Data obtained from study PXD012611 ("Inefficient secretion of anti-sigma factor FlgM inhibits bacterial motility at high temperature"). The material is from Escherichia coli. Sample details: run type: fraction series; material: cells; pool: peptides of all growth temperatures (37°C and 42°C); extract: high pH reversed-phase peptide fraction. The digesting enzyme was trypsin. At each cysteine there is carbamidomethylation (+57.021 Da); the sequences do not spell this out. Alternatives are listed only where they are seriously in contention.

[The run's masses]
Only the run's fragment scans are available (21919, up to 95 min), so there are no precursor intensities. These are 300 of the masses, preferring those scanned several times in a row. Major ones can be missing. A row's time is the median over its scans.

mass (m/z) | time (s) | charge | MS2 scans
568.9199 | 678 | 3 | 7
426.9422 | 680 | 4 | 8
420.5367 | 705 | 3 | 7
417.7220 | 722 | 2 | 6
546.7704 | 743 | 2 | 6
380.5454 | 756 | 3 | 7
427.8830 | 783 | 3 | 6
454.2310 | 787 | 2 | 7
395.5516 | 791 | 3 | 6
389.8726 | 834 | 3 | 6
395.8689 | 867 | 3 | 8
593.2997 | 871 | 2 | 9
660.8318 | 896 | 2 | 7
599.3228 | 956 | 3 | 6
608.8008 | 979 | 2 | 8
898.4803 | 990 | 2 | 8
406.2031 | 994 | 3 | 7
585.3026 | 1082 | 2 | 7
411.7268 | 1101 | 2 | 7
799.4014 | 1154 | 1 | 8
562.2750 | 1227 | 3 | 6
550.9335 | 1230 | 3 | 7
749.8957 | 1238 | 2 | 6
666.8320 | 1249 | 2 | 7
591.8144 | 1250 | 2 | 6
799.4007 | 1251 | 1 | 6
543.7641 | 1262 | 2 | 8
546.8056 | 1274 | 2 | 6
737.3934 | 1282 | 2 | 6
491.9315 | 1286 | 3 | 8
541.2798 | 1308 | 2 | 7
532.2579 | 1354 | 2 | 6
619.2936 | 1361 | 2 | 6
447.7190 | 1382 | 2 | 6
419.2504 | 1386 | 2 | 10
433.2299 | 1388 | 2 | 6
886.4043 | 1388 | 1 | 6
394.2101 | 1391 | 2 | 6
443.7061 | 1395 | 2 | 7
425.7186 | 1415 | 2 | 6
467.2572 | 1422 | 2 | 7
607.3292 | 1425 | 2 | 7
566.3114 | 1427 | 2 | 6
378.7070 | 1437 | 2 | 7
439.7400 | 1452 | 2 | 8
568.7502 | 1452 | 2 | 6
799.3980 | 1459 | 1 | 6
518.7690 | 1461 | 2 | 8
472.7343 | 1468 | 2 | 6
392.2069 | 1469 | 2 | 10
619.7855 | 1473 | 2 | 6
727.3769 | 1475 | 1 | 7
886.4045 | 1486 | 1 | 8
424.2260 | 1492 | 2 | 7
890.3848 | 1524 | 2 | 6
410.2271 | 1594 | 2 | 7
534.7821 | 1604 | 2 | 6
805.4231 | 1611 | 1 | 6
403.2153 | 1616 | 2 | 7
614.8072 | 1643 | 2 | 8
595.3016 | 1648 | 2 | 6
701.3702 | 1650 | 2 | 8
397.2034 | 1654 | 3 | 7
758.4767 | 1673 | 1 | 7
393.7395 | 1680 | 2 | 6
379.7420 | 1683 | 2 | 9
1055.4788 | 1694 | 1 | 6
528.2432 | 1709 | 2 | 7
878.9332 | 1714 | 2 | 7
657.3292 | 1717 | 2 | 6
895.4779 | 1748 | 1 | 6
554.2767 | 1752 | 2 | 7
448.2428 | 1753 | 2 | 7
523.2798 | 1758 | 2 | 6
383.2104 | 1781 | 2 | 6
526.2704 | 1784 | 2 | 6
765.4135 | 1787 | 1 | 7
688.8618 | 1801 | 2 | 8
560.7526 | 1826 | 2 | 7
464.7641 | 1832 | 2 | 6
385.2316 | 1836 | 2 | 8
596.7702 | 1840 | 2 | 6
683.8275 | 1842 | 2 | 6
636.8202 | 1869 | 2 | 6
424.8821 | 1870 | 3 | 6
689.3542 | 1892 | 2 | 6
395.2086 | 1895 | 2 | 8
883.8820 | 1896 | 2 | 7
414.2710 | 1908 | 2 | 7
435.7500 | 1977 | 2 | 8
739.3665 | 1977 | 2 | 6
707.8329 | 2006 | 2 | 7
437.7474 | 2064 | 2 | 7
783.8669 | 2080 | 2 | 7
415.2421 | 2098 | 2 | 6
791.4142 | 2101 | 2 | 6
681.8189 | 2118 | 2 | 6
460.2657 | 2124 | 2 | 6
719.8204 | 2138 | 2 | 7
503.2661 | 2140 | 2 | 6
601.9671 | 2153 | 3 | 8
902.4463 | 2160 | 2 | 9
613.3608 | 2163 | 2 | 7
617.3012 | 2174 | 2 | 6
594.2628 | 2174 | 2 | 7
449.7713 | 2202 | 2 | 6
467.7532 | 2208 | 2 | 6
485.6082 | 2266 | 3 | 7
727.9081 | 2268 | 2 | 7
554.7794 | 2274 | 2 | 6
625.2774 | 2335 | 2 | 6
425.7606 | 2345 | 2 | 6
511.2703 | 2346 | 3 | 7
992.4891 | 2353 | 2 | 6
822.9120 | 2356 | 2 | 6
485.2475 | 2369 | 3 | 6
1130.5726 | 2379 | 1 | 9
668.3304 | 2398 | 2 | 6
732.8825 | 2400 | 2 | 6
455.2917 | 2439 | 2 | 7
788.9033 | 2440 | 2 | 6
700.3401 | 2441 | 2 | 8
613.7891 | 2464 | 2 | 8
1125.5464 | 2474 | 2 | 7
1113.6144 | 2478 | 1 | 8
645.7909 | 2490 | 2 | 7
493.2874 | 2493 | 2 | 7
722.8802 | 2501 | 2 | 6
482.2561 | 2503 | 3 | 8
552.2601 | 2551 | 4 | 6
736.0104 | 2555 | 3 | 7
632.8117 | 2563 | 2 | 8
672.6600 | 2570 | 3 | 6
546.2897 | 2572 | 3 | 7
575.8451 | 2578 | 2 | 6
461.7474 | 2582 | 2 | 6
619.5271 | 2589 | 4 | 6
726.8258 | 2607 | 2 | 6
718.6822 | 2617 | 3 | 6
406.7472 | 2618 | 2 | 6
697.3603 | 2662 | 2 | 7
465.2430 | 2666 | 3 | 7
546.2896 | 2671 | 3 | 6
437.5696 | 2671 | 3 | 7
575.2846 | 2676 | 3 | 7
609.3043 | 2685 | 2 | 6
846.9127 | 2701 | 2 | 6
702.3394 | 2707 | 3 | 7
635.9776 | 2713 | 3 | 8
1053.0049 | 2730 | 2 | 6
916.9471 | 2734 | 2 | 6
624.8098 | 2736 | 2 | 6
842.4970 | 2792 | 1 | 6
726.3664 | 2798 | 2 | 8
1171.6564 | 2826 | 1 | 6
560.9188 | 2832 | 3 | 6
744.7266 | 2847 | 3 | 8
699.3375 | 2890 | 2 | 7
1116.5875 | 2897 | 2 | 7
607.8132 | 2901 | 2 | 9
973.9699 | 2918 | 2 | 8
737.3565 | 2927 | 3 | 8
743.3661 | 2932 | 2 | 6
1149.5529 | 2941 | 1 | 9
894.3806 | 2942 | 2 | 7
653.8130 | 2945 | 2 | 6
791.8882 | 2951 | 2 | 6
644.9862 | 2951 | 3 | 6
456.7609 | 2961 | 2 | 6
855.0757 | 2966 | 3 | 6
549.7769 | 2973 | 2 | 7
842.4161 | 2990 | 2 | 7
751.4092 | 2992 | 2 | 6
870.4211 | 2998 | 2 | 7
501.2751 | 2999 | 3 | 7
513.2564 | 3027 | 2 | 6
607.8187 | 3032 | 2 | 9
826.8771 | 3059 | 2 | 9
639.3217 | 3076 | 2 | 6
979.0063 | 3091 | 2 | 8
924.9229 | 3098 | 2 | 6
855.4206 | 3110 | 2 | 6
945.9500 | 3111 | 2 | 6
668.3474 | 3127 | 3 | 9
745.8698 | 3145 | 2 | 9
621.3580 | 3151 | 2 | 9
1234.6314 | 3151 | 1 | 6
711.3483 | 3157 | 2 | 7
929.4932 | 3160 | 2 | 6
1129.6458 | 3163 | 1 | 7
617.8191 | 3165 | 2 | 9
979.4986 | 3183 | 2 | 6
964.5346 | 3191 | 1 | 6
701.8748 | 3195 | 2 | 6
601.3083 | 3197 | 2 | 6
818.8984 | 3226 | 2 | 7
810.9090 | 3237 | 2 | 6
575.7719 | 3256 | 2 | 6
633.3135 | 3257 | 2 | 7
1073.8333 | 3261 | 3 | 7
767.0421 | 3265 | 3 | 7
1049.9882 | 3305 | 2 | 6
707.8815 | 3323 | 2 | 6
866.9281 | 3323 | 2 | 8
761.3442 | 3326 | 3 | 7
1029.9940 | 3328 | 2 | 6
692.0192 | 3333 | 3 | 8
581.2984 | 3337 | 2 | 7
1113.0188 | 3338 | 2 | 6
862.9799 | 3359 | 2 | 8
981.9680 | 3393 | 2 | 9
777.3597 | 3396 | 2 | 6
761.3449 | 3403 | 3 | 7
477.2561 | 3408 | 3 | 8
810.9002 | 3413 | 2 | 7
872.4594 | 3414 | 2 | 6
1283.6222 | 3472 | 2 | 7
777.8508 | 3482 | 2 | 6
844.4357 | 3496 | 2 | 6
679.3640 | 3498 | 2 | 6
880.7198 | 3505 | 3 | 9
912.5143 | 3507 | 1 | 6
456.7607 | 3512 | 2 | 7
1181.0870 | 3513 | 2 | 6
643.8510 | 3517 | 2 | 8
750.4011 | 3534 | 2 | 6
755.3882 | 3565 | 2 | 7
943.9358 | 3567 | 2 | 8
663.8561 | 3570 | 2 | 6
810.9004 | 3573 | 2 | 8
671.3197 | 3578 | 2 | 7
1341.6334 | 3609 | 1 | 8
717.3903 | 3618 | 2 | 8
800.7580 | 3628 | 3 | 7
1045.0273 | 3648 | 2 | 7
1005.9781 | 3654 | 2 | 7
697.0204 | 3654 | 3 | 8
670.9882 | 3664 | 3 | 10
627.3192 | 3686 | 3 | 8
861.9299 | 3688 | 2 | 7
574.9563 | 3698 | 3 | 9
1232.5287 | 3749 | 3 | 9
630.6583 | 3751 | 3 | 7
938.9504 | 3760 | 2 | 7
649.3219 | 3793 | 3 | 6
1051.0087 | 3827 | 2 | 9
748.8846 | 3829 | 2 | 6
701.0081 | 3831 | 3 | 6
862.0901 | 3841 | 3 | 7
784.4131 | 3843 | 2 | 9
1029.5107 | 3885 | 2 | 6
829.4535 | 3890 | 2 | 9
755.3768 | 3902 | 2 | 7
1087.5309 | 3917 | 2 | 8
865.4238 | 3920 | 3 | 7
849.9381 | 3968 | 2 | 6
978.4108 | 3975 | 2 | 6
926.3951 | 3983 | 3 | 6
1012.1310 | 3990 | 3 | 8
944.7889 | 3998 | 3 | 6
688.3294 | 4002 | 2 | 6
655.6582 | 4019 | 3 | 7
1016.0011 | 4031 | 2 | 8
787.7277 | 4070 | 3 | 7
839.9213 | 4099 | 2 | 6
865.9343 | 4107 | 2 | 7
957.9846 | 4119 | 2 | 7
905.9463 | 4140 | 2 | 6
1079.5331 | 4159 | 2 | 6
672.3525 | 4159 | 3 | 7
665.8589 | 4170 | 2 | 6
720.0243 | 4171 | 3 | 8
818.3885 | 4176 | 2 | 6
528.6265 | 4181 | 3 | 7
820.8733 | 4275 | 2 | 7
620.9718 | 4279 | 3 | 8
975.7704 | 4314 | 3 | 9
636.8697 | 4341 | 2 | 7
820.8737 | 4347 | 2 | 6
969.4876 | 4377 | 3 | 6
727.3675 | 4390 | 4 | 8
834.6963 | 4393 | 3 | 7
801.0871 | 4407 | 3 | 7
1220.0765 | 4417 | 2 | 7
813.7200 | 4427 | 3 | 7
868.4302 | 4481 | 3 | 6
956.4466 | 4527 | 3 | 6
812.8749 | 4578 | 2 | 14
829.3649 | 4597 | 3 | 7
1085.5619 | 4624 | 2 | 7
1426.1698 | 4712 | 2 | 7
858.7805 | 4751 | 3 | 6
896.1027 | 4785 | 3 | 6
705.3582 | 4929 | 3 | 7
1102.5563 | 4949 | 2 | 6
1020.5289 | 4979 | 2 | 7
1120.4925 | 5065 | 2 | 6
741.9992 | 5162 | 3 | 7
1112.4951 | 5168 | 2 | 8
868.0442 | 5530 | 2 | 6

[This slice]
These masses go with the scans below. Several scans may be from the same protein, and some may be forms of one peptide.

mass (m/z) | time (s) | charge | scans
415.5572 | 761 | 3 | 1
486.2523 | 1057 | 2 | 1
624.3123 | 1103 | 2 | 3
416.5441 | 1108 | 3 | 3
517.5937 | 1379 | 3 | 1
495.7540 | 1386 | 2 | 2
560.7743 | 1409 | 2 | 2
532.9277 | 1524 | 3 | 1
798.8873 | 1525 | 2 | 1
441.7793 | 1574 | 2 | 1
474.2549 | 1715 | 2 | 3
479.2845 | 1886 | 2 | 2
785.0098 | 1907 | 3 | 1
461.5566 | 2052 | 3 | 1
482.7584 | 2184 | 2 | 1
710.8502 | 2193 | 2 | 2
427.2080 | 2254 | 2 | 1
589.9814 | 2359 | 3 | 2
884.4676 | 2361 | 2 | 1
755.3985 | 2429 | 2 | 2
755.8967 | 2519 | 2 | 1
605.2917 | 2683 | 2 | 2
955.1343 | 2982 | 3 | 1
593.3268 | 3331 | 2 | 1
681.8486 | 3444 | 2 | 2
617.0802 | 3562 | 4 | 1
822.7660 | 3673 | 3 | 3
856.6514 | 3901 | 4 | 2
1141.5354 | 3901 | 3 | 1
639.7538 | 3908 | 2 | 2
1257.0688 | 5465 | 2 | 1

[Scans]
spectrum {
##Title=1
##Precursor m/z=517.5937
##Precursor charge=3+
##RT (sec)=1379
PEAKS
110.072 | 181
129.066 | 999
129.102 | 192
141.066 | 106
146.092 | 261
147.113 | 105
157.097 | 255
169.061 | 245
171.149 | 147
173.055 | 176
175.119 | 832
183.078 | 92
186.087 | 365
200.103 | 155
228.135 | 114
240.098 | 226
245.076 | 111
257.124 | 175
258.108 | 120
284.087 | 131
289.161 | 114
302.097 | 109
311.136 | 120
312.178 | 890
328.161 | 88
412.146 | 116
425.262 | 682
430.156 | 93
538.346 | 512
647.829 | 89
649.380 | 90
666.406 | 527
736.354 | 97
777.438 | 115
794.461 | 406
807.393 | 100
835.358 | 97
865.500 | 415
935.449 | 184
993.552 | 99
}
Fragment assignments:
175.119	y1 +R
312.178	y2 +H
425.262	y3 +I
538.346	y4 +L
666.406	y5 +Q
794.461	y6 +Q
865.500	y7 +A
993.552	y8 +Q
647.829	y11++ +GDE
129.066	b2 +AG
257.124	b3 +Q
649.380	y5-NH3
777.438	y6-NH3
240.098	b3-NH3
412.146	b5-NH3
173.055	internal-GD
186.087	internal-GQ
200.103	internal-QA
245.076	internal-DE
258.108	internal-EQ
284.087	internal-GDE-H2O
302.097	internal-GDE
328.161	internal-QAQ
430.156	internal-QGDE
110.072	immonium H
Possible identities:
#1 AGQGDEQAQQLIHR: confident, 99%
Source protein: N-acetylmannosamine kinase (nanK, Q8X9H0)

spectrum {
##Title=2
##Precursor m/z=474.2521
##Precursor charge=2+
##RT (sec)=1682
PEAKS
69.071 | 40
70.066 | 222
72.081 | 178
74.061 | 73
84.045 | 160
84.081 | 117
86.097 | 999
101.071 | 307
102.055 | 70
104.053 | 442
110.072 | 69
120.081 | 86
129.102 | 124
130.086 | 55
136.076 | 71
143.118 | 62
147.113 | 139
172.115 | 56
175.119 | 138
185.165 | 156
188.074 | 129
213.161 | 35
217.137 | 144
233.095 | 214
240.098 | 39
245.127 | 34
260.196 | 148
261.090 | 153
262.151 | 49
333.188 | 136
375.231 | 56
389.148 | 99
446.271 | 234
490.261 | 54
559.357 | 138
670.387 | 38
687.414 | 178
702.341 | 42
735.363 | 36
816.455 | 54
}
Fragment assignments:
175.119	y1 +R
262.151	y2 +S
333.188	y3 +A
446.271	y4 +L
559.357	y5 +I
687.414	y6 +Q
816.455	y7 +E
261.090	b2 +ME
389.148	b3 +Q
245.127	y2-NH3
670.387	y6-NH3
233.095	a2
84.045	immonium E-H2O
86.097	immonium L/I
101.071	immonium Q
102.055	immonium E
104.053	immonium M
Possible identities:
#1 MEQILASR: confident, 99%
Source protein: Lipoprotein NlpI (nlpI, P0AFB3)

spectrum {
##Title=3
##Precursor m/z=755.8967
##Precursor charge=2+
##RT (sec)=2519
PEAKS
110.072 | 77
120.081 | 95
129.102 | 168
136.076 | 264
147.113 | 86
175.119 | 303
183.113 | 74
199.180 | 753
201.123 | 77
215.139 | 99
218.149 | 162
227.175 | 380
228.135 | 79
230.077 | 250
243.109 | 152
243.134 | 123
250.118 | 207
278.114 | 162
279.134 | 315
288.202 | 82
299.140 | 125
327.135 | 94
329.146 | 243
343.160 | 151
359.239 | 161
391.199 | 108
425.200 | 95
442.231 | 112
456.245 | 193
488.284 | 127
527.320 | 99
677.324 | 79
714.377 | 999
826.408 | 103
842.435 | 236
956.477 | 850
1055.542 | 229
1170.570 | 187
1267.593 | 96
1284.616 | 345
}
Fragment assignments:
175.119	y1 +R
288.202	y2 +L
359.239	y3 +A
488.284	y4 +E
714.377	y6 +PE
842.435	y7 +Q
956.477	y8 +N
1055.542	y9 +V
1170.570	y10 +D
1284.616	y11 +N
227.175	b2 +LL
456.245	b4 +ND
1267.593	y11-NH3
199.180	a2
228.135	internal-LN
230.077	internal-ND
243.109	internal-NQ
329.146	internal-NDV
343.160	internal-LND
442.231	internal-LNDV
Possible identities:
#1 LLNDVNQPEEALR: confident, 99%
Source protein: Flagellar transcriptional regulator FlhD (flhD, Q8XCE8)

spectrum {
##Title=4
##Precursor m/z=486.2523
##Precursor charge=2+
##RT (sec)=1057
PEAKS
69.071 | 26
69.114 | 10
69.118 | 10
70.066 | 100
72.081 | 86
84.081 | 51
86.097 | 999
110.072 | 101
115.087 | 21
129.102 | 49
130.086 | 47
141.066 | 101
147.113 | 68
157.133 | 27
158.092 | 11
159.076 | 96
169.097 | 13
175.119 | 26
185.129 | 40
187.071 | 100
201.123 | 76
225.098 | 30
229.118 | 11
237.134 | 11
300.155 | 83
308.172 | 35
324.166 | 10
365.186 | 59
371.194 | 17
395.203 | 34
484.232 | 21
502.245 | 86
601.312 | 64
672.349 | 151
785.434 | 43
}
Fragment assignments:
147.113	y1 +K
365.186	y3 +SM
502.245	y4 +H
601.312	y5 +V
672.349	y6 +A
785.434	y7 +I
187.071	b2 +AD
300.155	b3 +I
371.194	b4 +A
129.102	y1-H2O
130.086	y1-NH3
484.232	y4-H2O
159.076	a2
157.133	internal-IA-CO
185.129	internal-IA
201.123	internal-DI-CO
225.098	internal-HS
229.118	internal-DI
237.134	internal-VH
308.172	internal-AVH
324.166	internal-VHS
395.203	internal-AVHS
72.081	immonium V
84.081	immonium K-NH3
86.097	immonium L/I
110.072	immonium H
Possible identities:
#1 ADIAVHSMK: confident, 99%
Source protein: Porphobilinogen deaminase (hemC, Q8XAP3)

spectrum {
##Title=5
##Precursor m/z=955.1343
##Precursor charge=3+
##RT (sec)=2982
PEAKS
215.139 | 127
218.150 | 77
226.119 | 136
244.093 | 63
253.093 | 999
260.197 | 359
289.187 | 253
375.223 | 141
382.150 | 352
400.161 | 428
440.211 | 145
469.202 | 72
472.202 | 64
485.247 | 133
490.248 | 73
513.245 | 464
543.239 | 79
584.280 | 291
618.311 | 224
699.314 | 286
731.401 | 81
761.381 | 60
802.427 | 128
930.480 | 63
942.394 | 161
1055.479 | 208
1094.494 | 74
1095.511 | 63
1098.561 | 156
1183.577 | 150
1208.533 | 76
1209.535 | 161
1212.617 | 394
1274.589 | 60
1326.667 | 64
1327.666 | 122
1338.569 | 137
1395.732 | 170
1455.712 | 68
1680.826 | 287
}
Fragment assignments:
260.197	y2 +LK
375.223	y3 +D
490.248	y4 +D
618.311	y5 +Q
731.401	y6 +I
802.427	y7 +A
930.480	y8 +Q
1212.617	y11 +PNA
1326.667	y12 +N
1455.712	y13 +E
1680.826	y15 +PQ
253.093	b2 +HD
400.161	b3 +F
513.245	b4 +I
584.280	b5 +A
699.314	b6 +N[Deamidated]
942.394	b9 +GGE
1055.479	b10 +L
1183.577	b11 +K
1098.561	y10-NH3
382.150	b3-H2O
485.247	a4
226.119	internal-PQ
244.093	internal-EN
469.202	internal-PQEN
472.202	internal-IQDD
Possible identities:
#1 HDFIAN[Deamidated]GGELKPQENPNAQAIQDDLK: confident, 98%
Source protein: Intermembrane phospholipid transport system lipoprotein MlaA (mlaA, P76506)

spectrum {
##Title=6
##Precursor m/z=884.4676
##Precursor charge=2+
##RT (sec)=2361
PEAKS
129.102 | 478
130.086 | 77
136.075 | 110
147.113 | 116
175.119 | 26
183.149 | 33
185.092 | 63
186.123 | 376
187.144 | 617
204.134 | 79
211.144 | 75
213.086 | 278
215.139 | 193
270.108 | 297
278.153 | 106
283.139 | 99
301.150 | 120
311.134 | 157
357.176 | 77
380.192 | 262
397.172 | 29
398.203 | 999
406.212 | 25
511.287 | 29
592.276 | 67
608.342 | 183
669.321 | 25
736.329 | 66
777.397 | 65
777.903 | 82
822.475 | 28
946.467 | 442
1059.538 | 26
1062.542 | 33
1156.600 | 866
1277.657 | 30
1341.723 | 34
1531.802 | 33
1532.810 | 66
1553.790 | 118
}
Fragment assignments:
147.113	y1 +K
278.153	y2 +M
406.212	y3 +Q
736.329	y6 +SNE
946.467	y8 +PL
1059.538	y9 +L
1156.600	y10 +P
1341.723	y12 +GK
1553.790	y14 +PD
777.397	y14++
215.139	b2 +TL
822.475	b8
129.102	y1-H2O
130.086	y1-NH3
608.342	b12-H2O++
187.144	a2
183.149	internal-LP-CO
185.092	internal-PD-CO
186.123	internal-GK
211.144	internal-LP
213.086	internal-PD
270.108	internal-PDG
301.150	internal-DGK
398.203	internal-PDGK
669.321	internal-PLSNEQ
777.903	y14++ isotope
Possible identities:
#1 TLPDGKPLPLSNEQMK: confident, 99%
Source protein: Flagellar M-ring protein (fliF, P25798)

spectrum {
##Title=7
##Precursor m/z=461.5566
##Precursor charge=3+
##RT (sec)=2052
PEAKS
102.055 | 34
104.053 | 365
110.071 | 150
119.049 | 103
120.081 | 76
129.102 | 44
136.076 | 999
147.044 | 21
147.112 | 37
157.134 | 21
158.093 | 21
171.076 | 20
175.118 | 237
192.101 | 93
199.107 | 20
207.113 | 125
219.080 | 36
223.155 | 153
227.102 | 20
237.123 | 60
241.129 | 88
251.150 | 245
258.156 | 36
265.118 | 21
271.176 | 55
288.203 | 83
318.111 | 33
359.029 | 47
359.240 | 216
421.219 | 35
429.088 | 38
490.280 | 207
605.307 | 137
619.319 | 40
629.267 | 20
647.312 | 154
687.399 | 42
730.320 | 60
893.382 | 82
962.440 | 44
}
Fragment assignments:
175.118	y1 +R
288.203	y2 +I
359.240	y3 +A
490.280	y4 +M
605.307	y5 +D
962.440	y8 +PEM
265.118	b2 +YT
421.219	b3 +R
647.312	b5 +PE
893.382	b7 +MD
158.093	y1-NH3
271.176	y2-NH3
237.123	a2
619.319	a5
199.107	internal-PE-CO
227.102	internal-PE
258.156	internal-TR
318.111	internal-DMA
102.055	immonium E
104.053	immonium M
136.076	immonium Y
Possible identities:
#1 YTRPEMDMAIR: confident, 99%
Source protein: Probable phosphoribulokinase (prkB, P0AEX5)

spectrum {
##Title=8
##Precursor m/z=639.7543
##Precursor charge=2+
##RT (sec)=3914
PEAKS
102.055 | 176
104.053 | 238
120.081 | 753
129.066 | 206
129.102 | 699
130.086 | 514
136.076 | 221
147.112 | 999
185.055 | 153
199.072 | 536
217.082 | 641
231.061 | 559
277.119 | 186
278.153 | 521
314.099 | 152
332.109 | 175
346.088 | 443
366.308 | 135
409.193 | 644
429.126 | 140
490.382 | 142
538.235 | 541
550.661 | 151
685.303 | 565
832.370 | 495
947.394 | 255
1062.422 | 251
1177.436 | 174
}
Fragment assignments:
147.112	y1 +K
278.153	y2 +M
409.193	y3 +M
538.235	y4 +E
685.303	y5 +F
832.370	y6 +F
947.394	y7 +D
1062.422	y8 +D
217.082	b2 +TN[Deamidated]
332.109	b3 +D
129.102	y1-H2O
130.086	y1-NH3
199.072	b2-H2O
314.099	b3-H2O
429.126	b4-H2O
231.061	internal-N[Deamidated]D
277.119	internal-FE
346.088	internal-N[Deamidated]DD
102.055	immonium E
104.053	immonium M
120.081	immonium F
Possible identities:
#1 TN[Deamidated]DDFFEMMK: confident, 99%
Source protein: Transcription termination factor Rho (rho, P0AG32)

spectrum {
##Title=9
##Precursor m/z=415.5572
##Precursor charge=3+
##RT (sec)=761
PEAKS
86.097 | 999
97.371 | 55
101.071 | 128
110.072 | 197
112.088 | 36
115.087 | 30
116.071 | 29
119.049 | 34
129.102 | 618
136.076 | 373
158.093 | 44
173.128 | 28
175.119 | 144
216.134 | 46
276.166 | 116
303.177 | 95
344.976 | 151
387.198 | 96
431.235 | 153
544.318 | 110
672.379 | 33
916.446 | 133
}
Fragment assignments:
175.119	y1 +R
303.177	y2 +Q
431.235	y3 +Q
544.318	y4 +L
672.379	y5 +Q
916.446	y7 +DE
158.093	y1-NH3
173.128	a2
216.134	internal-SK
86.097	immonium L/I
101.071	immonium Q
112.088	immonium R-NH3
Possible identities:
#1 LSKDEQLQQR: confident, 99%
Source protein: Flagellar M-ring protein (fliF, P25798)

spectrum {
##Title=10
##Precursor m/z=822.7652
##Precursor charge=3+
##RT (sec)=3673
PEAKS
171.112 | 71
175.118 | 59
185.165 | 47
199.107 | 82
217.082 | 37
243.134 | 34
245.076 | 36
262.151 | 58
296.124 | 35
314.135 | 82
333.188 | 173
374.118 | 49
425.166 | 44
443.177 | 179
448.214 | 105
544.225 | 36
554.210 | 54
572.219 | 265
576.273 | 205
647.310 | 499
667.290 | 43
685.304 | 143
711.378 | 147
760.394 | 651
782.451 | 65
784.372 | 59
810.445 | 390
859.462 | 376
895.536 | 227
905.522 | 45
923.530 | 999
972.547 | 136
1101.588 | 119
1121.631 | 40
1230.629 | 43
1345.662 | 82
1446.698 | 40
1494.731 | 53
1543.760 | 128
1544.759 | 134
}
Fragment assignments:
175.118	y1 +R
262.151	y2 +S
333.188	y3 +A
448.214	y4 +D
576.273	y5 +Q
647.310	y6 +A
760.394	y7 +I
859.462	y8 +V
972.547	y9 +L
1101.588	y10 +E
1230.629	y11 +E
1345.662	y12 +N[Deamidated]
1446.698	y13 +T
1543.760	y14 +P
711.378	b7
810.445	b8 +V
923.530	b9 +I
1121.631	b11 +PT
1494.731	b14 +N[Deamidated]EE
905.522	b9-H2O
782.451	a8
895.536	a9
171.112	internal-AV
199.107	internal-PT
217.082	internal-TN[Deamidated]
243.134	internal-EL
245.076	internal-N[Deamidated]E
296.124	internal-PTN[Deamidated]-H2O
314.135	internal-PTN[Deamidated]
374.118	internal-N[Deamidated]EE
443.177	internal-PTN[Deamidated]E
572.219	internal-PTN[Deamidated]EE
685.304	internal-PTN[Deamidated]EEL
1544.759	y14 isotope
Possible identities:
#1 EGTRPAVVIPTN[Deamidated]EELVIAQDASR: confident, 99%
Source protein: Acetate kinase (ackA, P0A6A5)

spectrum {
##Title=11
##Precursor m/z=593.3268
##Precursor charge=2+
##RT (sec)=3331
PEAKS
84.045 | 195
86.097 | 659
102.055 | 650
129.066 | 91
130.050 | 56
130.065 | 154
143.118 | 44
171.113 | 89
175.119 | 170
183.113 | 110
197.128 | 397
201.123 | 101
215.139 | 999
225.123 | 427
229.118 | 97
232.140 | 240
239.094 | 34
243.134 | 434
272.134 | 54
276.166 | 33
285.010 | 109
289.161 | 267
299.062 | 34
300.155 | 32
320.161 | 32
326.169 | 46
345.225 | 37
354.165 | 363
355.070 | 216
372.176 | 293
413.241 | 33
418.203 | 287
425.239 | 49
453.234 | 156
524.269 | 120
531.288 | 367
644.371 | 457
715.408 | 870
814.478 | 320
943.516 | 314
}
Fragment assignments:
175.119	y1 +R
289.161	y2 +N
418.203	y3 +E
531.288	y4 +L
644.371	y5 +L
715.408	y6 +A
814.478	y7 +V
943.516	y8 +E
243.134	b2 +EL
372.176	b3 +E
272.134	y2-NH3
225.123	b2-H2O
354.165	b3-H2O
453.234	b4-H2O
524.269	b5-H2O
102.055	a1
215.139	a2
143.118	internal-VA-CO
171.113	internal-VA
201.123	internal-EV-CO
229.118	internal-EV
300.155	internal-EVA
413.241	internal-LEVA
84.045	immonium E-H2O
86.097	immonium L/I
Possible identities:
#1 ELEVALLENR: confident, 99%
Source protein: Porphobilinogen deaminase (hemC, Q8XAP3)

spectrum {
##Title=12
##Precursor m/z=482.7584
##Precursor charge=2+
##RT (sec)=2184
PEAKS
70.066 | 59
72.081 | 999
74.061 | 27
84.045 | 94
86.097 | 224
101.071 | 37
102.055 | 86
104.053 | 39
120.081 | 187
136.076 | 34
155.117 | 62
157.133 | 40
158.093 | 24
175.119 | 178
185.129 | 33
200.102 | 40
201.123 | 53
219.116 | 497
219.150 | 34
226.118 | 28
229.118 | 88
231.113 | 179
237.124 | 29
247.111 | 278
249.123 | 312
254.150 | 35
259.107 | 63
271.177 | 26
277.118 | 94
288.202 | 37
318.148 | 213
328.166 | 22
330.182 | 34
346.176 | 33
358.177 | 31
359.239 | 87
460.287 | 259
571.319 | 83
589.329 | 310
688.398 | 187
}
Fragment assignments:
175.119	y1 +R
288.202	y2 +L
359.239	y3 +A
460.287	y4 +T
589.329	y5 +E
688.398	y6 +V
277.118	b2 +EF
158.093	y1-NH3
271.177	y2-NH3
571.319	y5-H2O
259.107	b2-H2O
358.177	b3-H2O
102.055	a1
249.123	a2
157.133	internal-AL-CO
185.129	internal-AL
201.123	internal-VE-CO
229.118	internal-VE
72.081	immonium V
74.061	immonium T
84.045	immonium E-H2O
86.097	immonium L/I
120.081	immonium F
Possible identities:
#1 EFVETALR: confident, 99%
Source protein: Ribonuclease BN (rbn, Q8XCZ0)

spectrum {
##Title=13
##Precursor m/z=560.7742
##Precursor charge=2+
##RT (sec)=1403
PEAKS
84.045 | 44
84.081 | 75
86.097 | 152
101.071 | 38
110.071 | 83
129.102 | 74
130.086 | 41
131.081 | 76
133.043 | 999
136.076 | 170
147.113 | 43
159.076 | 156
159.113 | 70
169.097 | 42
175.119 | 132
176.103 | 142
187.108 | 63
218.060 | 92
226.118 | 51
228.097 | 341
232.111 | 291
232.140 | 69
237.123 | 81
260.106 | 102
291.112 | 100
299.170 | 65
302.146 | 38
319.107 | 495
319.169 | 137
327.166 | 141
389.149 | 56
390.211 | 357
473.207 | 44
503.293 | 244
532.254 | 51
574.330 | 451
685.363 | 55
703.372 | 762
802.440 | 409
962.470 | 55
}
Fragment assignments:
175.119	y1 +R
232.140	y2 +G
319.169	y3 +S
390.211	y4 +A
503.293	y5 +I
574.330	y6 +A
703.372	y7 +E
802.440	y8 +V
962.470	y9 +C
159.076	b2 +TG
319.107	b3 +C
302.146	y3-NH3
685.363	y7-H2O
131.081	a2
291.112	a3
218.060	internal-GC
232.111	internal-CV-CO
260.106	internal-CV
389.149	internal-CVE
84.045	immonium E-H2O
86.097	immonium L/I
133.043	immonium C(cam)
Possible identities:
#1 TGCVEAIASGR: confident, 99%
Source protein: N-acetylmannosamine kinase (nanK, Q8X9H0)

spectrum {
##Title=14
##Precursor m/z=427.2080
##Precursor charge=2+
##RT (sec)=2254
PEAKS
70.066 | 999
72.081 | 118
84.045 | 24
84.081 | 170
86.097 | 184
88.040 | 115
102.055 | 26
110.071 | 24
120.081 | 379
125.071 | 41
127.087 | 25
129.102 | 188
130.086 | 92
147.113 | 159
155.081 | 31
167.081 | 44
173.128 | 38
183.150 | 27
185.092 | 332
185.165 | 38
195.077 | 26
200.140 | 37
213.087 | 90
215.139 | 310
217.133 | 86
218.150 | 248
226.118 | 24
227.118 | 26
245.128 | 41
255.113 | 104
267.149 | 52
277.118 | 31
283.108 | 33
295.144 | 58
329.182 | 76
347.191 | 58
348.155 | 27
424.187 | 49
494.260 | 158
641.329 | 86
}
Fragment assignments:
147.113	y1 +K
218.150	y2 +A
347.191	y3 +E
494.260	y4 +F
641.329	y5 +F
213.087	b2 +DP
129.102	y1-H2O
130.086	y1-NH3
200.140	y2-H2O
329.182	y3-H2O
195.077	b2-H2O
88.040	a1
185.092	a2
217.133	internal-PF-CO
245.128	internal-PF
267.149	internal-FF-CO
277.118	internal-FE
295.144	internal-FF
348.155	internal-FEA
424.187	internal-FFE
70.066	immonium P
84.045	immonium E-H2O
84.081	immonium K-NH3
102.055	immonium E
120.081	immonium F
Possible identities:
#1 DPFFEAK: confident, 99%
Source protein: UDP-N-acetylglucosamine 2-epimerase (wecB, P27828)

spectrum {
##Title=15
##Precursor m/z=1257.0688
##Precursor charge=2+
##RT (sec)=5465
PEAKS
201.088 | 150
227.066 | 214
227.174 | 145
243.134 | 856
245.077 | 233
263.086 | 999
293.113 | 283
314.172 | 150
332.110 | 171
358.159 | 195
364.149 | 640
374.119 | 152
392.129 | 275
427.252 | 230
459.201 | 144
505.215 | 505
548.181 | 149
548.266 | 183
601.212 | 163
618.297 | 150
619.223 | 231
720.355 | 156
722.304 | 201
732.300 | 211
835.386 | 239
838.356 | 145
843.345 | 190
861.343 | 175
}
Fragment assignments:
263.086	y2 +DE
392.129	y3 +E
505.215	y4 +L
618.297	y5 +L
619.223	b6
732.300	b7 +L
861.343	b8 +E
245.077	y2-H2O
374.119	y3-H2O
601.212	b6-H2O
843.345	b8-H2O
201.088	internal-EA
227.174	internal-LL
243.134	internal-EL
293.113	internal-YE
314.172	internal-EAL
332.110	internal-SDE
358.159	internal-LED
364.149	internal-AYE
427.252	internal-EALL
Possible identities:
#1 ASDESELESLLDATAYEALLEDE: probable, 90%
Source protein: Glycine cleavage system H protein (gcvH, P0A6U0)

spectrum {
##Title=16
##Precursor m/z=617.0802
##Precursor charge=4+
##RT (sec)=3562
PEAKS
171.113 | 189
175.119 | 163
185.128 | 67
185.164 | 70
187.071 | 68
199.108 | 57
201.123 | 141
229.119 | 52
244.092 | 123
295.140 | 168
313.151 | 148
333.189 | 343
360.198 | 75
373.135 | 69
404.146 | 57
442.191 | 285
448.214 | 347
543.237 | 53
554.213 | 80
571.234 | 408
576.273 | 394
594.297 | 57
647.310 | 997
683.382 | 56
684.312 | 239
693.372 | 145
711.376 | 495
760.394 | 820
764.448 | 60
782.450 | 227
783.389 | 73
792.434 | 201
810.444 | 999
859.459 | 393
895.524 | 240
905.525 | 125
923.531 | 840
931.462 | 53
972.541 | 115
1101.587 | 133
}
Relative to scan 10, the neutral mass is about 0.98 Da lighter. Recurring here: scan 10's y3, y4, y5, y6, y7, y8, y9 and y10.
Fragment assignments:
175.119	y1 +R
333.189	y3 +AS
448.214	y4 +D
576.273	y5 +Q
647.310	y6 +A
760.394	y7 +I
859.459	y8 +V
972.541	y9 +L
1101.587	y10 +E
187.071	b2 +EG
711.376	b7
810.444	b8 +V
923.531	b9 +I
594.297	b6-H2O
693.372	b7-H2O
792.434	b8-H2O
905.525	b9-H2O
683.382	a7
782.450	a8
171.113	internal-AV
185.128	internal-IA
199.108	internal-PT
244.092	internal-NE
295.140	internal-PTN-H2O
313.151	internal-PTN
373.135	internal-NEE
442.191	internal-PTNE
571.234	internal-PTNEE
Possible identities:
#1 EGTRPAVVIPTNEELVIAQDASR: confident, 99%
Source protein: Acetate kinase (ackA, P0A6A5)

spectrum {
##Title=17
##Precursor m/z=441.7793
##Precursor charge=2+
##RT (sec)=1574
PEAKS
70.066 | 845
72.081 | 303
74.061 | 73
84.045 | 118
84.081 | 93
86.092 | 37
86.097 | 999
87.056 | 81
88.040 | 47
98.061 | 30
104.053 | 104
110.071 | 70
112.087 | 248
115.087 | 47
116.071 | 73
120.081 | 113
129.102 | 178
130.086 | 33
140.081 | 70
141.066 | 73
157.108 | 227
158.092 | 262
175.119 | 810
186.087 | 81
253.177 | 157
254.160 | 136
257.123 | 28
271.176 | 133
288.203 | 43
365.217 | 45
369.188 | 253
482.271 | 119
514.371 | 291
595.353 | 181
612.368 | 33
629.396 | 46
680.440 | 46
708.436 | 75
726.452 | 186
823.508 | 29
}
Fragment assignments:
175.119	y1 +R
288.203	y2 +I
514.371	y4 +LI
629.396	y5 +D
726.452	y6 +P
254.160	b2 +RP
369.188	b3 +D
482.271	b4 +L
595.353	b5 +I
708.436	b6 +I
157.108	y1-H2O
158.092	y1-NH3
271.176	y2-NH3
612.368	y5-NH3
680.440	a6
70.066	immonium P
86.097	immonium L/I
88.040	immonium D
112.087	immonium R-NH3
Possible identities:
#1 RPDLIIR: confident, 99%
Source protein: Porphobilinogen deaminase (hemC, Q8XAP3)

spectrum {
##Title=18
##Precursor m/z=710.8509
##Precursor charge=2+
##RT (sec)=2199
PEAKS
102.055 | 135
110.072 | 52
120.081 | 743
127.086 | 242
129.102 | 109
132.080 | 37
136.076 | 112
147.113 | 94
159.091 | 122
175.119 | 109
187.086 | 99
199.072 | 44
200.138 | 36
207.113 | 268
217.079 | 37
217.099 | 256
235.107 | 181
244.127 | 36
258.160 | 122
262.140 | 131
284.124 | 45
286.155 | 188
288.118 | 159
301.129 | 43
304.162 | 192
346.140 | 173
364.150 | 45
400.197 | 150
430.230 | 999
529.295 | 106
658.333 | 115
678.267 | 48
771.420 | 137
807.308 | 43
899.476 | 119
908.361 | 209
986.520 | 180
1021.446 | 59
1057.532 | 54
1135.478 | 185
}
Fragment assignments:
147.113	y1 +K
262.140	y2 +D
430.230	y4 +PA
529.295	y5 +V
658.333	y6 +E
771.420	y7 +I
899.476	y9 +GA
986.520	y10 +S
1057.532	y11 +A
235.107	b2 +FS
364.150	b3 +E
129.102	y1-H2O
244.127	y2-H2O
217.099	b2-H2O
346.140	b3-H2O
207.113	a2
284.124	internal-PAD
288.118	internal-SEA
102.055	immonium E
120.081	immonium F
Possible identities:
#1 FSEASGAIEVPADK: confident, 99%
Source protein: Flagellar M-ring protein (fliF, P25798)

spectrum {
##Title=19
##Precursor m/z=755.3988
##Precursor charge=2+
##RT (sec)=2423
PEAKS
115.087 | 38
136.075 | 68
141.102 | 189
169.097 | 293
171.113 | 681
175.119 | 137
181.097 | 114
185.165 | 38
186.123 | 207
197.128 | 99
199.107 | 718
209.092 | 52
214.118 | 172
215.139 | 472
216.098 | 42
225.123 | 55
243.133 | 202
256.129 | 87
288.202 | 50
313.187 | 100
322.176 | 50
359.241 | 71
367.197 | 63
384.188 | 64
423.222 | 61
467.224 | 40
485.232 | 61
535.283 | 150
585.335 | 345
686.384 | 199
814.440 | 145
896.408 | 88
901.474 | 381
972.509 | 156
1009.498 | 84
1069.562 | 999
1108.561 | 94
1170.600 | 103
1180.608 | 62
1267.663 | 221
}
Fragment assignments:
175.119	y1 +R
288.202	y2 +L
359.241	y3 +A
585.335	y5 +PE
686.384	y6 +T
814.440	y7 +Q
901.474	y8 +S
972.509	y9 +A
1069.562	y10 +P
535.283	y10++
1170.600	y11 +T
1267.663	y12 +P
243.133	b2 +EL
225.123	b2-H2O
322.176	b3-H2O
423.222	b4-H2O
215.139	a2
141.102	internal-PA-CO
169.097	internal-PA
171.113	internal-PT-CO
181.097	internal-PT-H2O
199.107	internal-PT
216.098	internal-SQ
256.129	internal-PAS
367.197	internal-PTPA
384.188	internal-PASQ
485.232	internal-PASQT
Possible identities:
#1 ELPTPASQTPEALR: confident, 99%
Source protein: N-acetylmannosamine kinase (nanK, Q8X9H0)

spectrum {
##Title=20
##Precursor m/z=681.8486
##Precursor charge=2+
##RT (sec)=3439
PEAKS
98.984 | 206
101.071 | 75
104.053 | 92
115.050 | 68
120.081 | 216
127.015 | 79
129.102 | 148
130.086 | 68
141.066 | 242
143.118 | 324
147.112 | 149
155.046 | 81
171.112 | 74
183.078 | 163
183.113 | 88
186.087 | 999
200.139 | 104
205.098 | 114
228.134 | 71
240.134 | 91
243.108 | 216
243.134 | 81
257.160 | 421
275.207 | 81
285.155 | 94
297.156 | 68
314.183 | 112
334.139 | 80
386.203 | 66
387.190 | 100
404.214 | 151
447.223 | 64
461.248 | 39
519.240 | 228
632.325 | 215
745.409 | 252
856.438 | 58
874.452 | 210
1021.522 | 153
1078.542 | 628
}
Fragment assignments:
147.112	y1 +K
404.214	y3 +QE
519.240	y4 +D
632.325	y5 +L
745.409	y6 +L
874.452	y7 +E
1021.522	y8 +F
1078.542	y9 +G
115.050	b2 +GG
186.087	b3 +A
285.155	b4 +V
129.102	y1-H2O
130.086	y1-NH3
386.203	y3-H2O
387.190	y3-NH3
856.438	y7-H2O
257.160	a4
143.118	internal-AV-CO
171.112	internal-AV
205.098	internal-GF
228.134	internal-GAV
243.134	internal-EL
334.139	internal-GFE
447.223	internal-GFEL
101.071	immonium Q
120.081	immonium F
Possible identities:
#1 GGAVGFELLDQEK: confident, 99%
Source protein: Flagellar M-ring protein (fliF, P25798)

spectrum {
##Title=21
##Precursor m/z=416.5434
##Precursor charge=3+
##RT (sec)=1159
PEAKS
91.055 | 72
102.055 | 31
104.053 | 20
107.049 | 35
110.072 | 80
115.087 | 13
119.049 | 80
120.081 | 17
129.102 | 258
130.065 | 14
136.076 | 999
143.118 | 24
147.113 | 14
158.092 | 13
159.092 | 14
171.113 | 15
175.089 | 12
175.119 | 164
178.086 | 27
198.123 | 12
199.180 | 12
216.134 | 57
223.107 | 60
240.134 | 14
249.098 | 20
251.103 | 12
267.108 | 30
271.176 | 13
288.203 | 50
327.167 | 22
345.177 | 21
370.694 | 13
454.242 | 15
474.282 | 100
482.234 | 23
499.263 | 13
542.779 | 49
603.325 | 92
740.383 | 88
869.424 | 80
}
Fragment assignments:
175.119	y1 +R
288.203	y2 +L
474.282	y3 +W
603.325	y4 +E
740.383	y5 +H
370.694	y5++
869.424	y6 +E
499.263	y7++ +K
542.779	y8++ +S
251.103	b2 +YS
158.092	y1-NH3
271.176	y2-NH3
223.107	a2
198.123	internal-SK-H2O
216.134	internal-SK
249.098	internal-EH-H2O
267.108	internal-EH
327.167	internal-SKE-H2O
345.177	internal-SKE
482.234	internal-SKEH
102.055	immonium E
110.072	immonium H
136.076	immonium Y
159.092	immonium W
Possible identities:
#1 YSKEHEWLR: confident, 99%
Source protein: Glycine cleavage system H protein (gcvH, P0A6U0)

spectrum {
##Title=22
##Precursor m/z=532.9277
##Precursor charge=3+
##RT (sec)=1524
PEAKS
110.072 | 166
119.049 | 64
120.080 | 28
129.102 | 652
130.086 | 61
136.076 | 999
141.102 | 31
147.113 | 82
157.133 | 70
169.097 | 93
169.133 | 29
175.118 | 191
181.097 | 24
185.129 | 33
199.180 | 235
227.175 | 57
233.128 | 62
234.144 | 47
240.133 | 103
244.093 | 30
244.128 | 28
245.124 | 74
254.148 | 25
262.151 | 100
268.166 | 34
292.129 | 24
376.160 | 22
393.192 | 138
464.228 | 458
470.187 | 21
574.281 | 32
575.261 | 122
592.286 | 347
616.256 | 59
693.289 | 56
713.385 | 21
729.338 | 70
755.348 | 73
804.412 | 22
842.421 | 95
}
Fragment assignments:
175.118	y1 +R
262.151	y2 +S
393.192	y3 +M
464.228	y4 +A
592.286	y5 +Q
755.348	y6 +Y
227.175	b2 +LL
713.385	b6
842.421	b7 +E
245.124	y2-NH3
376.160	y3-NH3
574.281	y5-H2O
575.261	y5-NH3
169.133	b3-H2O++
199.180	a2
244.093	internal-EN
244.128	internal-KD
292.129	internal-YQ
136.076	immonium Y
Possible identities:
#1 LLKDENEYQAMSR: confident, 99%
Source protein: UDP-N-acetylglucosamine 2-epimerase (wecB, P27828)

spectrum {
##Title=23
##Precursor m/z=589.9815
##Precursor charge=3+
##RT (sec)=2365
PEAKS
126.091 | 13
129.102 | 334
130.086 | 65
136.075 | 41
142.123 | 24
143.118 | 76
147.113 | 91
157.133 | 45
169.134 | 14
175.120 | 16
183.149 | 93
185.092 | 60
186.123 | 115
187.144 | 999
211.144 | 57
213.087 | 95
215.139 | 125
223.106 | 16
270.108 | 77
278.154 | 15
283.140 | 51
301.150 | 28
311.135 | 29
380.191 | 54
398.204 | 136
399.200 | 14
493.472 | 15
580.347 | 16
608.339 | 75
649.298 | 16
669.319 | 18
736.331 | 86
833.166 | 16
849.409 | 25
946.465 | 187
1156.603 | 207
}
Same neutral mass as scan 6, in a different charge state and at about the same time. Recurring here: that scan's b2, y1, y2, y6, y8 and y10.
Fragment assignments:
147.113	y1 +K
278.154	y2 +M
649.298	y5 +NEQ
736.331	y6 +S
849.409	y7 +L
946.465	y8 +P
1156.603	y10 +PL
215.139	b2 +TL
129.102	y1-H2O
130.086	y1-NH3
608.339	b12-H2O++
187.144	a2
183.149	internal-LP-CO
185.092	internal-PD-CO
186.123	internal-GK
211.144	internal-LP
213.087	internal-PD
270.108	internal-PDG
301.150	internal-DGK
398.204	internal-PDGK
669.319	internal-PLSNEQ
Possible identities:
#1 TLPDGKPLPLSNEQMK: confident, 99%
Source protein: Flagellar M-ring protein (fliF, P25798)

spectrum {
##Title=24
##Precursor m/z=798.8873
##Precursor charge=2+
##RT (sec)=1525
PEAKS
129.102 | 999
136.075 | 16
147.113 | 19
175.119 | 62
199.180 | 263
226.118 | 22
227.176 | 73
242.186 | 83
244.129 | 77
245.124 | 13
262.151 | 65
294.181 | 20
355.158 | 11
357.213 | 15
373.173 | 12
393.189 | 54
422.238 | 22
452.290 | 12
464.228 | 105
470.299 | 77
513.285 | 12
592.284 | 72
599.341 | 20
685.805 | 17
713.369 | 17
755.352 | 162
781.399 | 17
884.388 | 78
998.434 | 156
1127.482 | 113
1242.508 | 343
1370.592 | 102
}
The same neutral mass as scan 22, at another charge and at about the same time. Shared peaks include scan 22's b2, b6, y1, y2, y3, y4, y5 and y6.
Fragment assignments:
175.119	y1 +R
262.151	y2 +S
393.189	y3 +M
464.228	y4 +A
592.284	y5 +Q
755.352	y6 +Y
884.388	y7 +E
998.434	y8 +N
1127.482	y9 +E
1242.508	y10 +D
1370.592	y11 +K
685.805	y11++
227.176	b2 +LL
470.299	b4 +KD
599.341	b5 +E
713.369	b6 +N
245.124	y2-NH3
452.290	b4-H2O
199.180	a2
242.186	internal-LK
244.129	internal-KD
355.158	internal-KDE-H2O
357.213	internal-LKD
373.173	internal-KDE
136.075	immonium Y
Possible identities:
#1 LLKDENEYQAMSR: confident, 99%
Source protein: UDP-N-acetylglucosamine 2-epimerase (wecB, P27828)

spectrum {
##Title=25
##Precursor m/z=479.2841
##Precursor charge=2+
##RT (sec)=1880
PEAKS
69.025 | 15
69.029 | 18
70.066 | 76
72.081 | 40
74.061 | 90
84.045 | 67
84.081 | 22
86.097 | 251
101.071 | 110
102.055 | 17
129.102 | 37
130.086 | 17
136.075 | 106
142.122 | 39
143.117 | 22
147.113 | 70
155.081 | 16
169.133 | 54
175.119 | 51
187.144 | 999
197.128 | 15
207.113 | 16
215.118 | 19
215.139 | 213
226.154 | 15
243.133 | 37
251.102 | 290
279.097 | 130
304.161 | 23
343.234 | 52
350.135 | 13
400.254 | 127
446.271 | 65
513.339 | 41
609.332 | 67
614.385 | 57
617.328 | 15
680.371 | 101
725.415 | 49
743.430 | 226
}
Fragment assignments:
147.113	y1 +K
343.234	y3 +PV
400.254	y4 +G
513.339	y5 +I
614.385	y6 +T
743.430	y7 +E
215.139	b2 +TI
129.102	y1-H2O
130.086	y1-NH3
725.415	y7-H2O
197.128	b2-H2O
74.061	a1
187.144	a2
155.081	internal-GP
243.133	internal-IE
70.066	immonium P
72.081	immonium V
84.045	immonium E-H2O
84.081	immonium K-NH3
86.097	immonium L/I
102.055	immonium E
Possible identities:
#1 TIETIGPVK: confident, 99%
Source protein: Flagellar M-ring protein (fliF, P25798)
Likely also present: DYAYTIGR/2 at m/z 479.73, with y1 175.119, b2 279.097, b3 350.135, y4 446.271, y5 609.332, y6 680.371

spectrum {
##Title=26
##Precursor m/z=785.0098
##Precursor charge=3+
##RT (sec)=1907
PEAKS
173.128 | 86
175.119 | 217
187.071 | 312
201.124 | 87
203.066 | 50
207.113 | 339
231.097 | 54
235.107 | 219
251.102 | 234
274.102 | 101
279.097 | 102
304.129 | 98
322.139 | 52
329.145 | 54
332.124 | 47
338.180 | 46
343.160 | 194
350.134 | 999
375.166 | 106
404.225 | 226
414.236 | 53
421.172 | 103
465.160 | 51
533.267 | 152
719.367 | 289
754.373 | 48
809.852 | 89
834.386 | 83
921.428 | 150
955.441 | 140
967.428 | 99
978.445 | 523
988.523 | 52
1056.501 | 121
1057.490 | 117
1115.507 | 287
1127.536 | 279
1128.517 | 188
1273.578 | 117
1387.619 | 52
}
Fragment assignments:
175.119	y1 +R
404.225	y4 +SAA
533.267	y5 +E
719.367	y7 +SV
834.386	y8 +D
921.428	y9 +S
978.445	y10 +G
1115.507	y11 +H
1273.578	y13 +GT
1387.619	y14 +N
187.071	b2 +AD
350.134	b3 +Y
421.172	b4 +A
332.124	b3-H2O
322.139	a3
173.128	internal-SL-CO
201.124	internal-SL
203.066	internal-DS
207.113	internal-YA-CO
231.097	internal-TE
235.107	internal-YA
251.102	internal-DY-CO
274.102	internal-ADS
279.097	internal-DY
465.160	internal-DYAD
Possible identities:
#1 ADYADSLTENGTHGSDSVESAAR: confident, 99%
Source protein: Nucleoside diphosphate kinase (ndk, P0A764)

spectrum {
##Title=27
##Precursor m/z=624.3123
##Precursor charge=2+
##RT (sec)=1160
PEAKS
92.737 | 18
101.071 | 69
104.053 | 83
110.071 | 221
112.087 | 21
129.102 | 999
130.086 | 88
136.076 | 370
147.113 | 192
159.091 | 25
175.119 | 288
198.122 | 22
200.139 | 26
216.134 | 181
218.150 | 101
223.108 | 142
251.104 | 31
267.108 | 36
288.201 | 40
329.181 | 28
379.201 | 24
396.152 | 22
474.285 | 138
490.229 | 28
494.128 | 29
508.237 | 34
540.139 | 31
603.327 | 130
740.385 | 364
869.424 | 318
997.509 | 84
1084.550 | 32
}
Same neutral mass as scan 21, at another charge and at about the same time. Shared peaks include that scan's b2, y1, y2, y3, y4, y5 and y6.
Fragment assignments:
175.119	y1 +R
288.201	y2 +L
474.285	y3 +W
603.327	y4 +E
740.385	y5 +H
869.424	y6 +E
997.509	y7 +K
1084.550	y8 +S
251.104	b2 +YS
379.201	b3 +K
508.237	b4 +E
490.229	b4-H2O
223.108	a2
198.122	internal-SK-H2O
216.134	internal-SK
267.108	internal-EH
396.152	internal-EHE
110.071	immonium H
112.087	immonium R-NH3
136.076	immonium Y
159.091	immonium W
Possible identities:
#1 YSKEHEWLR: confident, 99%
Source protein: Glycine cleavage system H protein (gcvH, P0A6U0)

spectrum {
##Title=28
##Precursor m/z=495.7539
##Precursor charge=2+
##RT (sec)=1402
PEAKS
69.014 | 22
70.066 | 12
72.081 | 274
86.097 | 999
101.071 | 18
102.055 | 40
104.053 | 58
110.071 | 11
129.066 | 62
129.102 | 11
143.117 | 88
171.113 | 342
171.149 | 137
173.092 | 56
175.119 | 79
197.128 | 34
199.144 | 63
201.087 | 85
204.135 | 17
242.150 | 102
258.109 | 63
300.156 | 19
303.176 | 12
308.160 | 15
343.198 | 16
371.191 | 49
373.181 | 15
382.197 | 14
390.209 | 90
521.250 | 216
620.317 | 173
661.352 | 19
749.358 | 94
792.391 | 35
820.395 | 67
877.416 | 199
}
Fragment assignments:
175.119	y1 +R
303.176	y2 +Q
390.209	y3 +S
521.250	y4 +M
620.317	y5 +V
749.358	y6 +E
820.395	y7 +A
877.416	y8 +G
171.113	b2 +LG
242.150	b3 +A
371.191	b4 +E
373.181	y3-NH3
143.117	a2
343.198	a4
129.066	internal-GA
173.092	internal-AE-CO
201.087	internal-AE
258.109	internal-GAE
300.156	internal-AEV
72.081	immonium V
86.097	immonium L/I
101.071	immonium Q
102.055	immonium E
104.053	immonium M
Possible identities:
#1 LGAEVMSQR: confident, 99%
Source protein: Flagellar M-ring protein (fliF, P25798)

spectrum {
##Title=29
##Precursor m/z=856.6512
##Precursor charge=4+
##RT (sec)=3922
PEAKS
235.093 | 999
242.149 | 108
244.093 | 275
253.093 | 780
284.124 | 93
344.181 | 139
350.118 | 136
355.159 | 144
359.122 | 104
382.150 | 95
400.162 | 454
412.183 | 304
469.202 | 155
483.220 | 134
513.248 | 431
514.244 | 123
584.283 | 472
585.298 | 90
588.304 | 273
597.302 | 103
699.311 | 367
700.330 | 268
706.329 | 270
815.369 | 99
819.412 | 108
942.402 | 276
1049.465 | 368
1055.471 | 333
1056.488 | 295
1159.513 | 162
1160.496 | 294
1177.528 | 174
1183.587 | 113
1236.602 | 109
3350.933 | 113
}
Fragment assignments:
235.093	y2 +SE
350.118	y3 +D
706.329	y6 +KDI
819.412	y7 +L
1049.465	y9 +DD
1177.528	y10 +Q
253.093	b2 +HD
400.162	b3 +F
513.248	b4 +I
584.283	b5 +A
699.311	b6 +N[Deamidated]
942.402	b9 +GGE
1055.471	b10 +L
1183.587	b11 +K
1159.513	y10-H2O
1160.496	y10-NH3
382.150	b3-H2O
242.149	internal-IQ
244.093	internal-QD
355.159	internal-PQE
359.122	internal-QDD
Possible identities:
#1 HDFIAN[Deamidated]GGELKPQEN[Deamidated]PNAQAIQDDLKDIDSE: possible, 40%
#2 HDFIAN[Deamidated]GGELKPQENPN[Deamidated]AQAIQDDLKDIDSE: possible, 40%
#3 HDFIAN[Deamidated]GGELKPQENPNAQ[Deamidated]AIQDDLKDIDSE: unlikely, 5%
#4 something unlisted: unlikely, 15%
Source protein: Intermembrane phospholipid transport system lipoprotein MlaA (mlaA, P76506)

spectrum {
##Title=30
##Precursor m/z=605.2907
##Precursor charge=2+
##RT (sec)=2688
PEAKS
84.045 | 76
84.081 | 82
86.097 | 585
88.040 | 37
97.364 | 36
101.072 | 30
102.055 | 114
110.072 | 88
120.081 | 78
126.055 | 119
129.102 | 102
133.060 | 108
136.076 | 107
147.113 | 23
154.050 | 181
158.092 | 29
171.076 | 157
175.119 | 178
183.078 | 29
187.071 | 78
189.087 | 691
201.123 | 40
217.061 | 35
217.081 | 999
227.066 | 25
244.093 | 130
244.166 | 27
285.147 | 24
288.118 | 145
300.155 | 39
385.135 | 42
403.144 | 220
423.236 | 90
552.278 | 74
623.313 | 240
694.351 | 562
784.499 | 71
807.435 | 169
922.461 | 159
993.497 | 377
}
Fragment assignments:
175.119	y1 +R
423.236	y3 +FT
552.278	y4 +E
623.313	y5 +A
694.351	y6 +A
807.435	y7 +I
922.461	y8 +D
993.497	y9 +A
217.081	b2 +SE
288.118	b3 +A
403.144	b4 +D
158.092	y1-NH3
385.135	b4-H2O
189.087	a2
187.071	internal-AD
300.155	internal-ADI
84.045	immonium E-H2O
86.097	immonium L/I
88.040	immonium D
102.055	immonium E
120.081	immonium F
Possible identities:
#1 SEADIAAEFTR: confident, 99%
Source protein: Hexitol phosphatase A (hxpA, P77625)

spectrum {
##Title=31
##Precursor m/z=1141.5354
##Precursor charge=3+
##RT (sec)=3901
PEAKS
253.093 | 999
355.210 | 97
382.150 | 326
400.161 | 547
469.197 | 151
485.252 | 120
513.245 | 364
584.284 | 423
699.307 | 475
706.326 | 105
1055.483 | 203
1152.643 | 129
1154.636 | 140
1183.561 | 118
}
Compared with scan 5, this peptide measures about 559.20 Da heavier. The peaks in common include scan 5's b2, b3, b4, b5, b6, b10 and b11.
Fragment assignments:
706.326	y6
253.093	b2 +HD
400.161	b3 +F
513.245	b4 +I
584.284	b5 +A
699.307	b6 +N[Deamidated]
1055.483	b10
1183.561	b11 +K
382.150	b3-H2O
485.252	a4
Possible identities:
#1 HDFIAN[Deamidated]GGELKPQENPNAQAIQDDLKDIDSE: probable, 90%
Source protein: Intermembrane phospholipid transport system lipoprotein MlaA (mlaA, P76506)

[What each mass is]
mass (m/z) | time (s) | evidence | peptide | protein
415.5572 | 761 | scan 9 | LSKDEQLQQR | fliF
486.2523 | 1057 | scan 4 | ADIAVHSMK | hemC
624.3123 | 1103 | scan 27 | YSKEHEWLR | gcvH
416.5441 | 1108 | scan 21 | YSKEHEWLR | gcvH
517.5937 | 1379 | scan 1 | AGQGDEQAQQLIHR | nanK
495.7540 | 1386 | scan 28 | LGAEVMSQR | fliF
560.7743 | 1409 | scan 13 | TGCVEAIASGR | nanK
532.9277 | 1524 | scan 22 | LLKDENEYQAMSR | wecB
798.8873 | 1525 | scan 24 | LLKDENEYQAMSR | wecB
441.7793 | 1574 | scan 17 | RPDLIIR | hemC
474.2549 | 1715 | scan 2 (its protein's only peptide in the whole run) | MEQILASR | nlpI (rests on one peptide)
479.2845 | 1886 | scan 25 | TIETIGPVK | fliF
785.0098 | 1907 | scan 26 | ADYADSLTENGTHGSDSVESAAR | ndk
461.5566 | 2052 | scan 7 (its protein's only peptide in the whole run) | YTRPEMDMAIR | prkB (rests on one peptide)
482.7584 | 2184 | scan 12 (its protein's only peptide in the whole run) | EFVETALR | rbn (rests on one peptide)
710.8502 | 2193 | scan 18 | FSEASGAIEVPADK | fliF
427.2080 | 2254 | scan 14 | DPFFEAK | wecB
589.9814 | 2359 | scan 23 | TLPDGKPLPLSNEQMK | fliF
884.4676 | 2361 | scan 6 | TLPDGKPLPLSNEQMK | fliF
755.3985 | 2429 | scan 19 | ELPTPASQTPEALR | nanK
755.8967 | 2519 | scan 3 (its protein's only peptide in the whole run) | LLNDVNQPEEALR | flhD (rests on one peptide)
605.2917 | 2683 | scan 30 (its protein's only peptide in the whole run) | SEADIAAEFTR | hxpA (rests on one peptide)
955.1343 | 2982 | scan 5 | HDFIAN[Deamidated]GGELKPQENPNAQAIQDDLK | mlaA
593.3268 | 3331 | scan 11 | ELEVALLENR | hemC
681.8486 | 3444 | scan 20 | GGAVGFELLDQEK | fliF
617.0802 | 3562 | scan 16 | EGTRPAVVIPTNEELVIAQDASR | ackA
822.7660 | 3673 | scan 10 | EGTRPAVVIPTN[Deamidated]EELVIAQDASR | ackA
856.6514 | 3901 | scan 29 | HDFIAN[Deamidated]GGELKPQEN[Deamidated]PNAQAIQDDLKDIDSE (site uncertain) | mlaA
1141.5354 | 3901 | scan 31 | HDFIAN[Deamidated]GGELKPQENPNAQAIQDDLKDIDSE | mlaA
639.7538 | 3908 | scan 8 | TN[Deamidated]DDFFEMMK | rho
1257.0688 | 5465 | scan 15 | ASDESELESLLDATAYEALLEDE | gcvH

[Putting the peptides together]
- Scans 1, 13 and 19: 3 peptides of N-acetylmannosamine kinase (nanK, Q8X9H0). These scans cover residues 29-42, 171-181 and 203-216 of its 291 residues.
- Scans 4, 11 and 17: 3 peptides of Porphobilinogen deaminase (hemC, Q8XAP3). These scans cover residues 65-83 and 140-146 of its 313 residues.
- Scans 5, 29 and 31: 2 peptides of Intermembrane phospholipid transport system lipoprotein MlaA (mlaA, P76506). These scans cover residues 221-251 of its 251 residues.
- Scans 6, 9, 18, 20, 23, 25 and 28: 6 peptides of Flagellar M-ring protein (fliF, P25798). These scans cover residues 76-89, 105-117, 140-148, 387-402, 504-513 and 519-527 of its 552 residues.
- Scans 14, 22 and 24: 2 peptides of UDP-N-acetylglucosamine 2-epimerase (wecB, P27828). These scans cover residues 26-32 and 339-351 of its 376 residues.
- Scans 15, 21 and 27: 2 peptides of Glycine cleavage system H protein (gcvH, P0A6U0). These scans cover residues 10-18 and 107-129 of its 129 residues.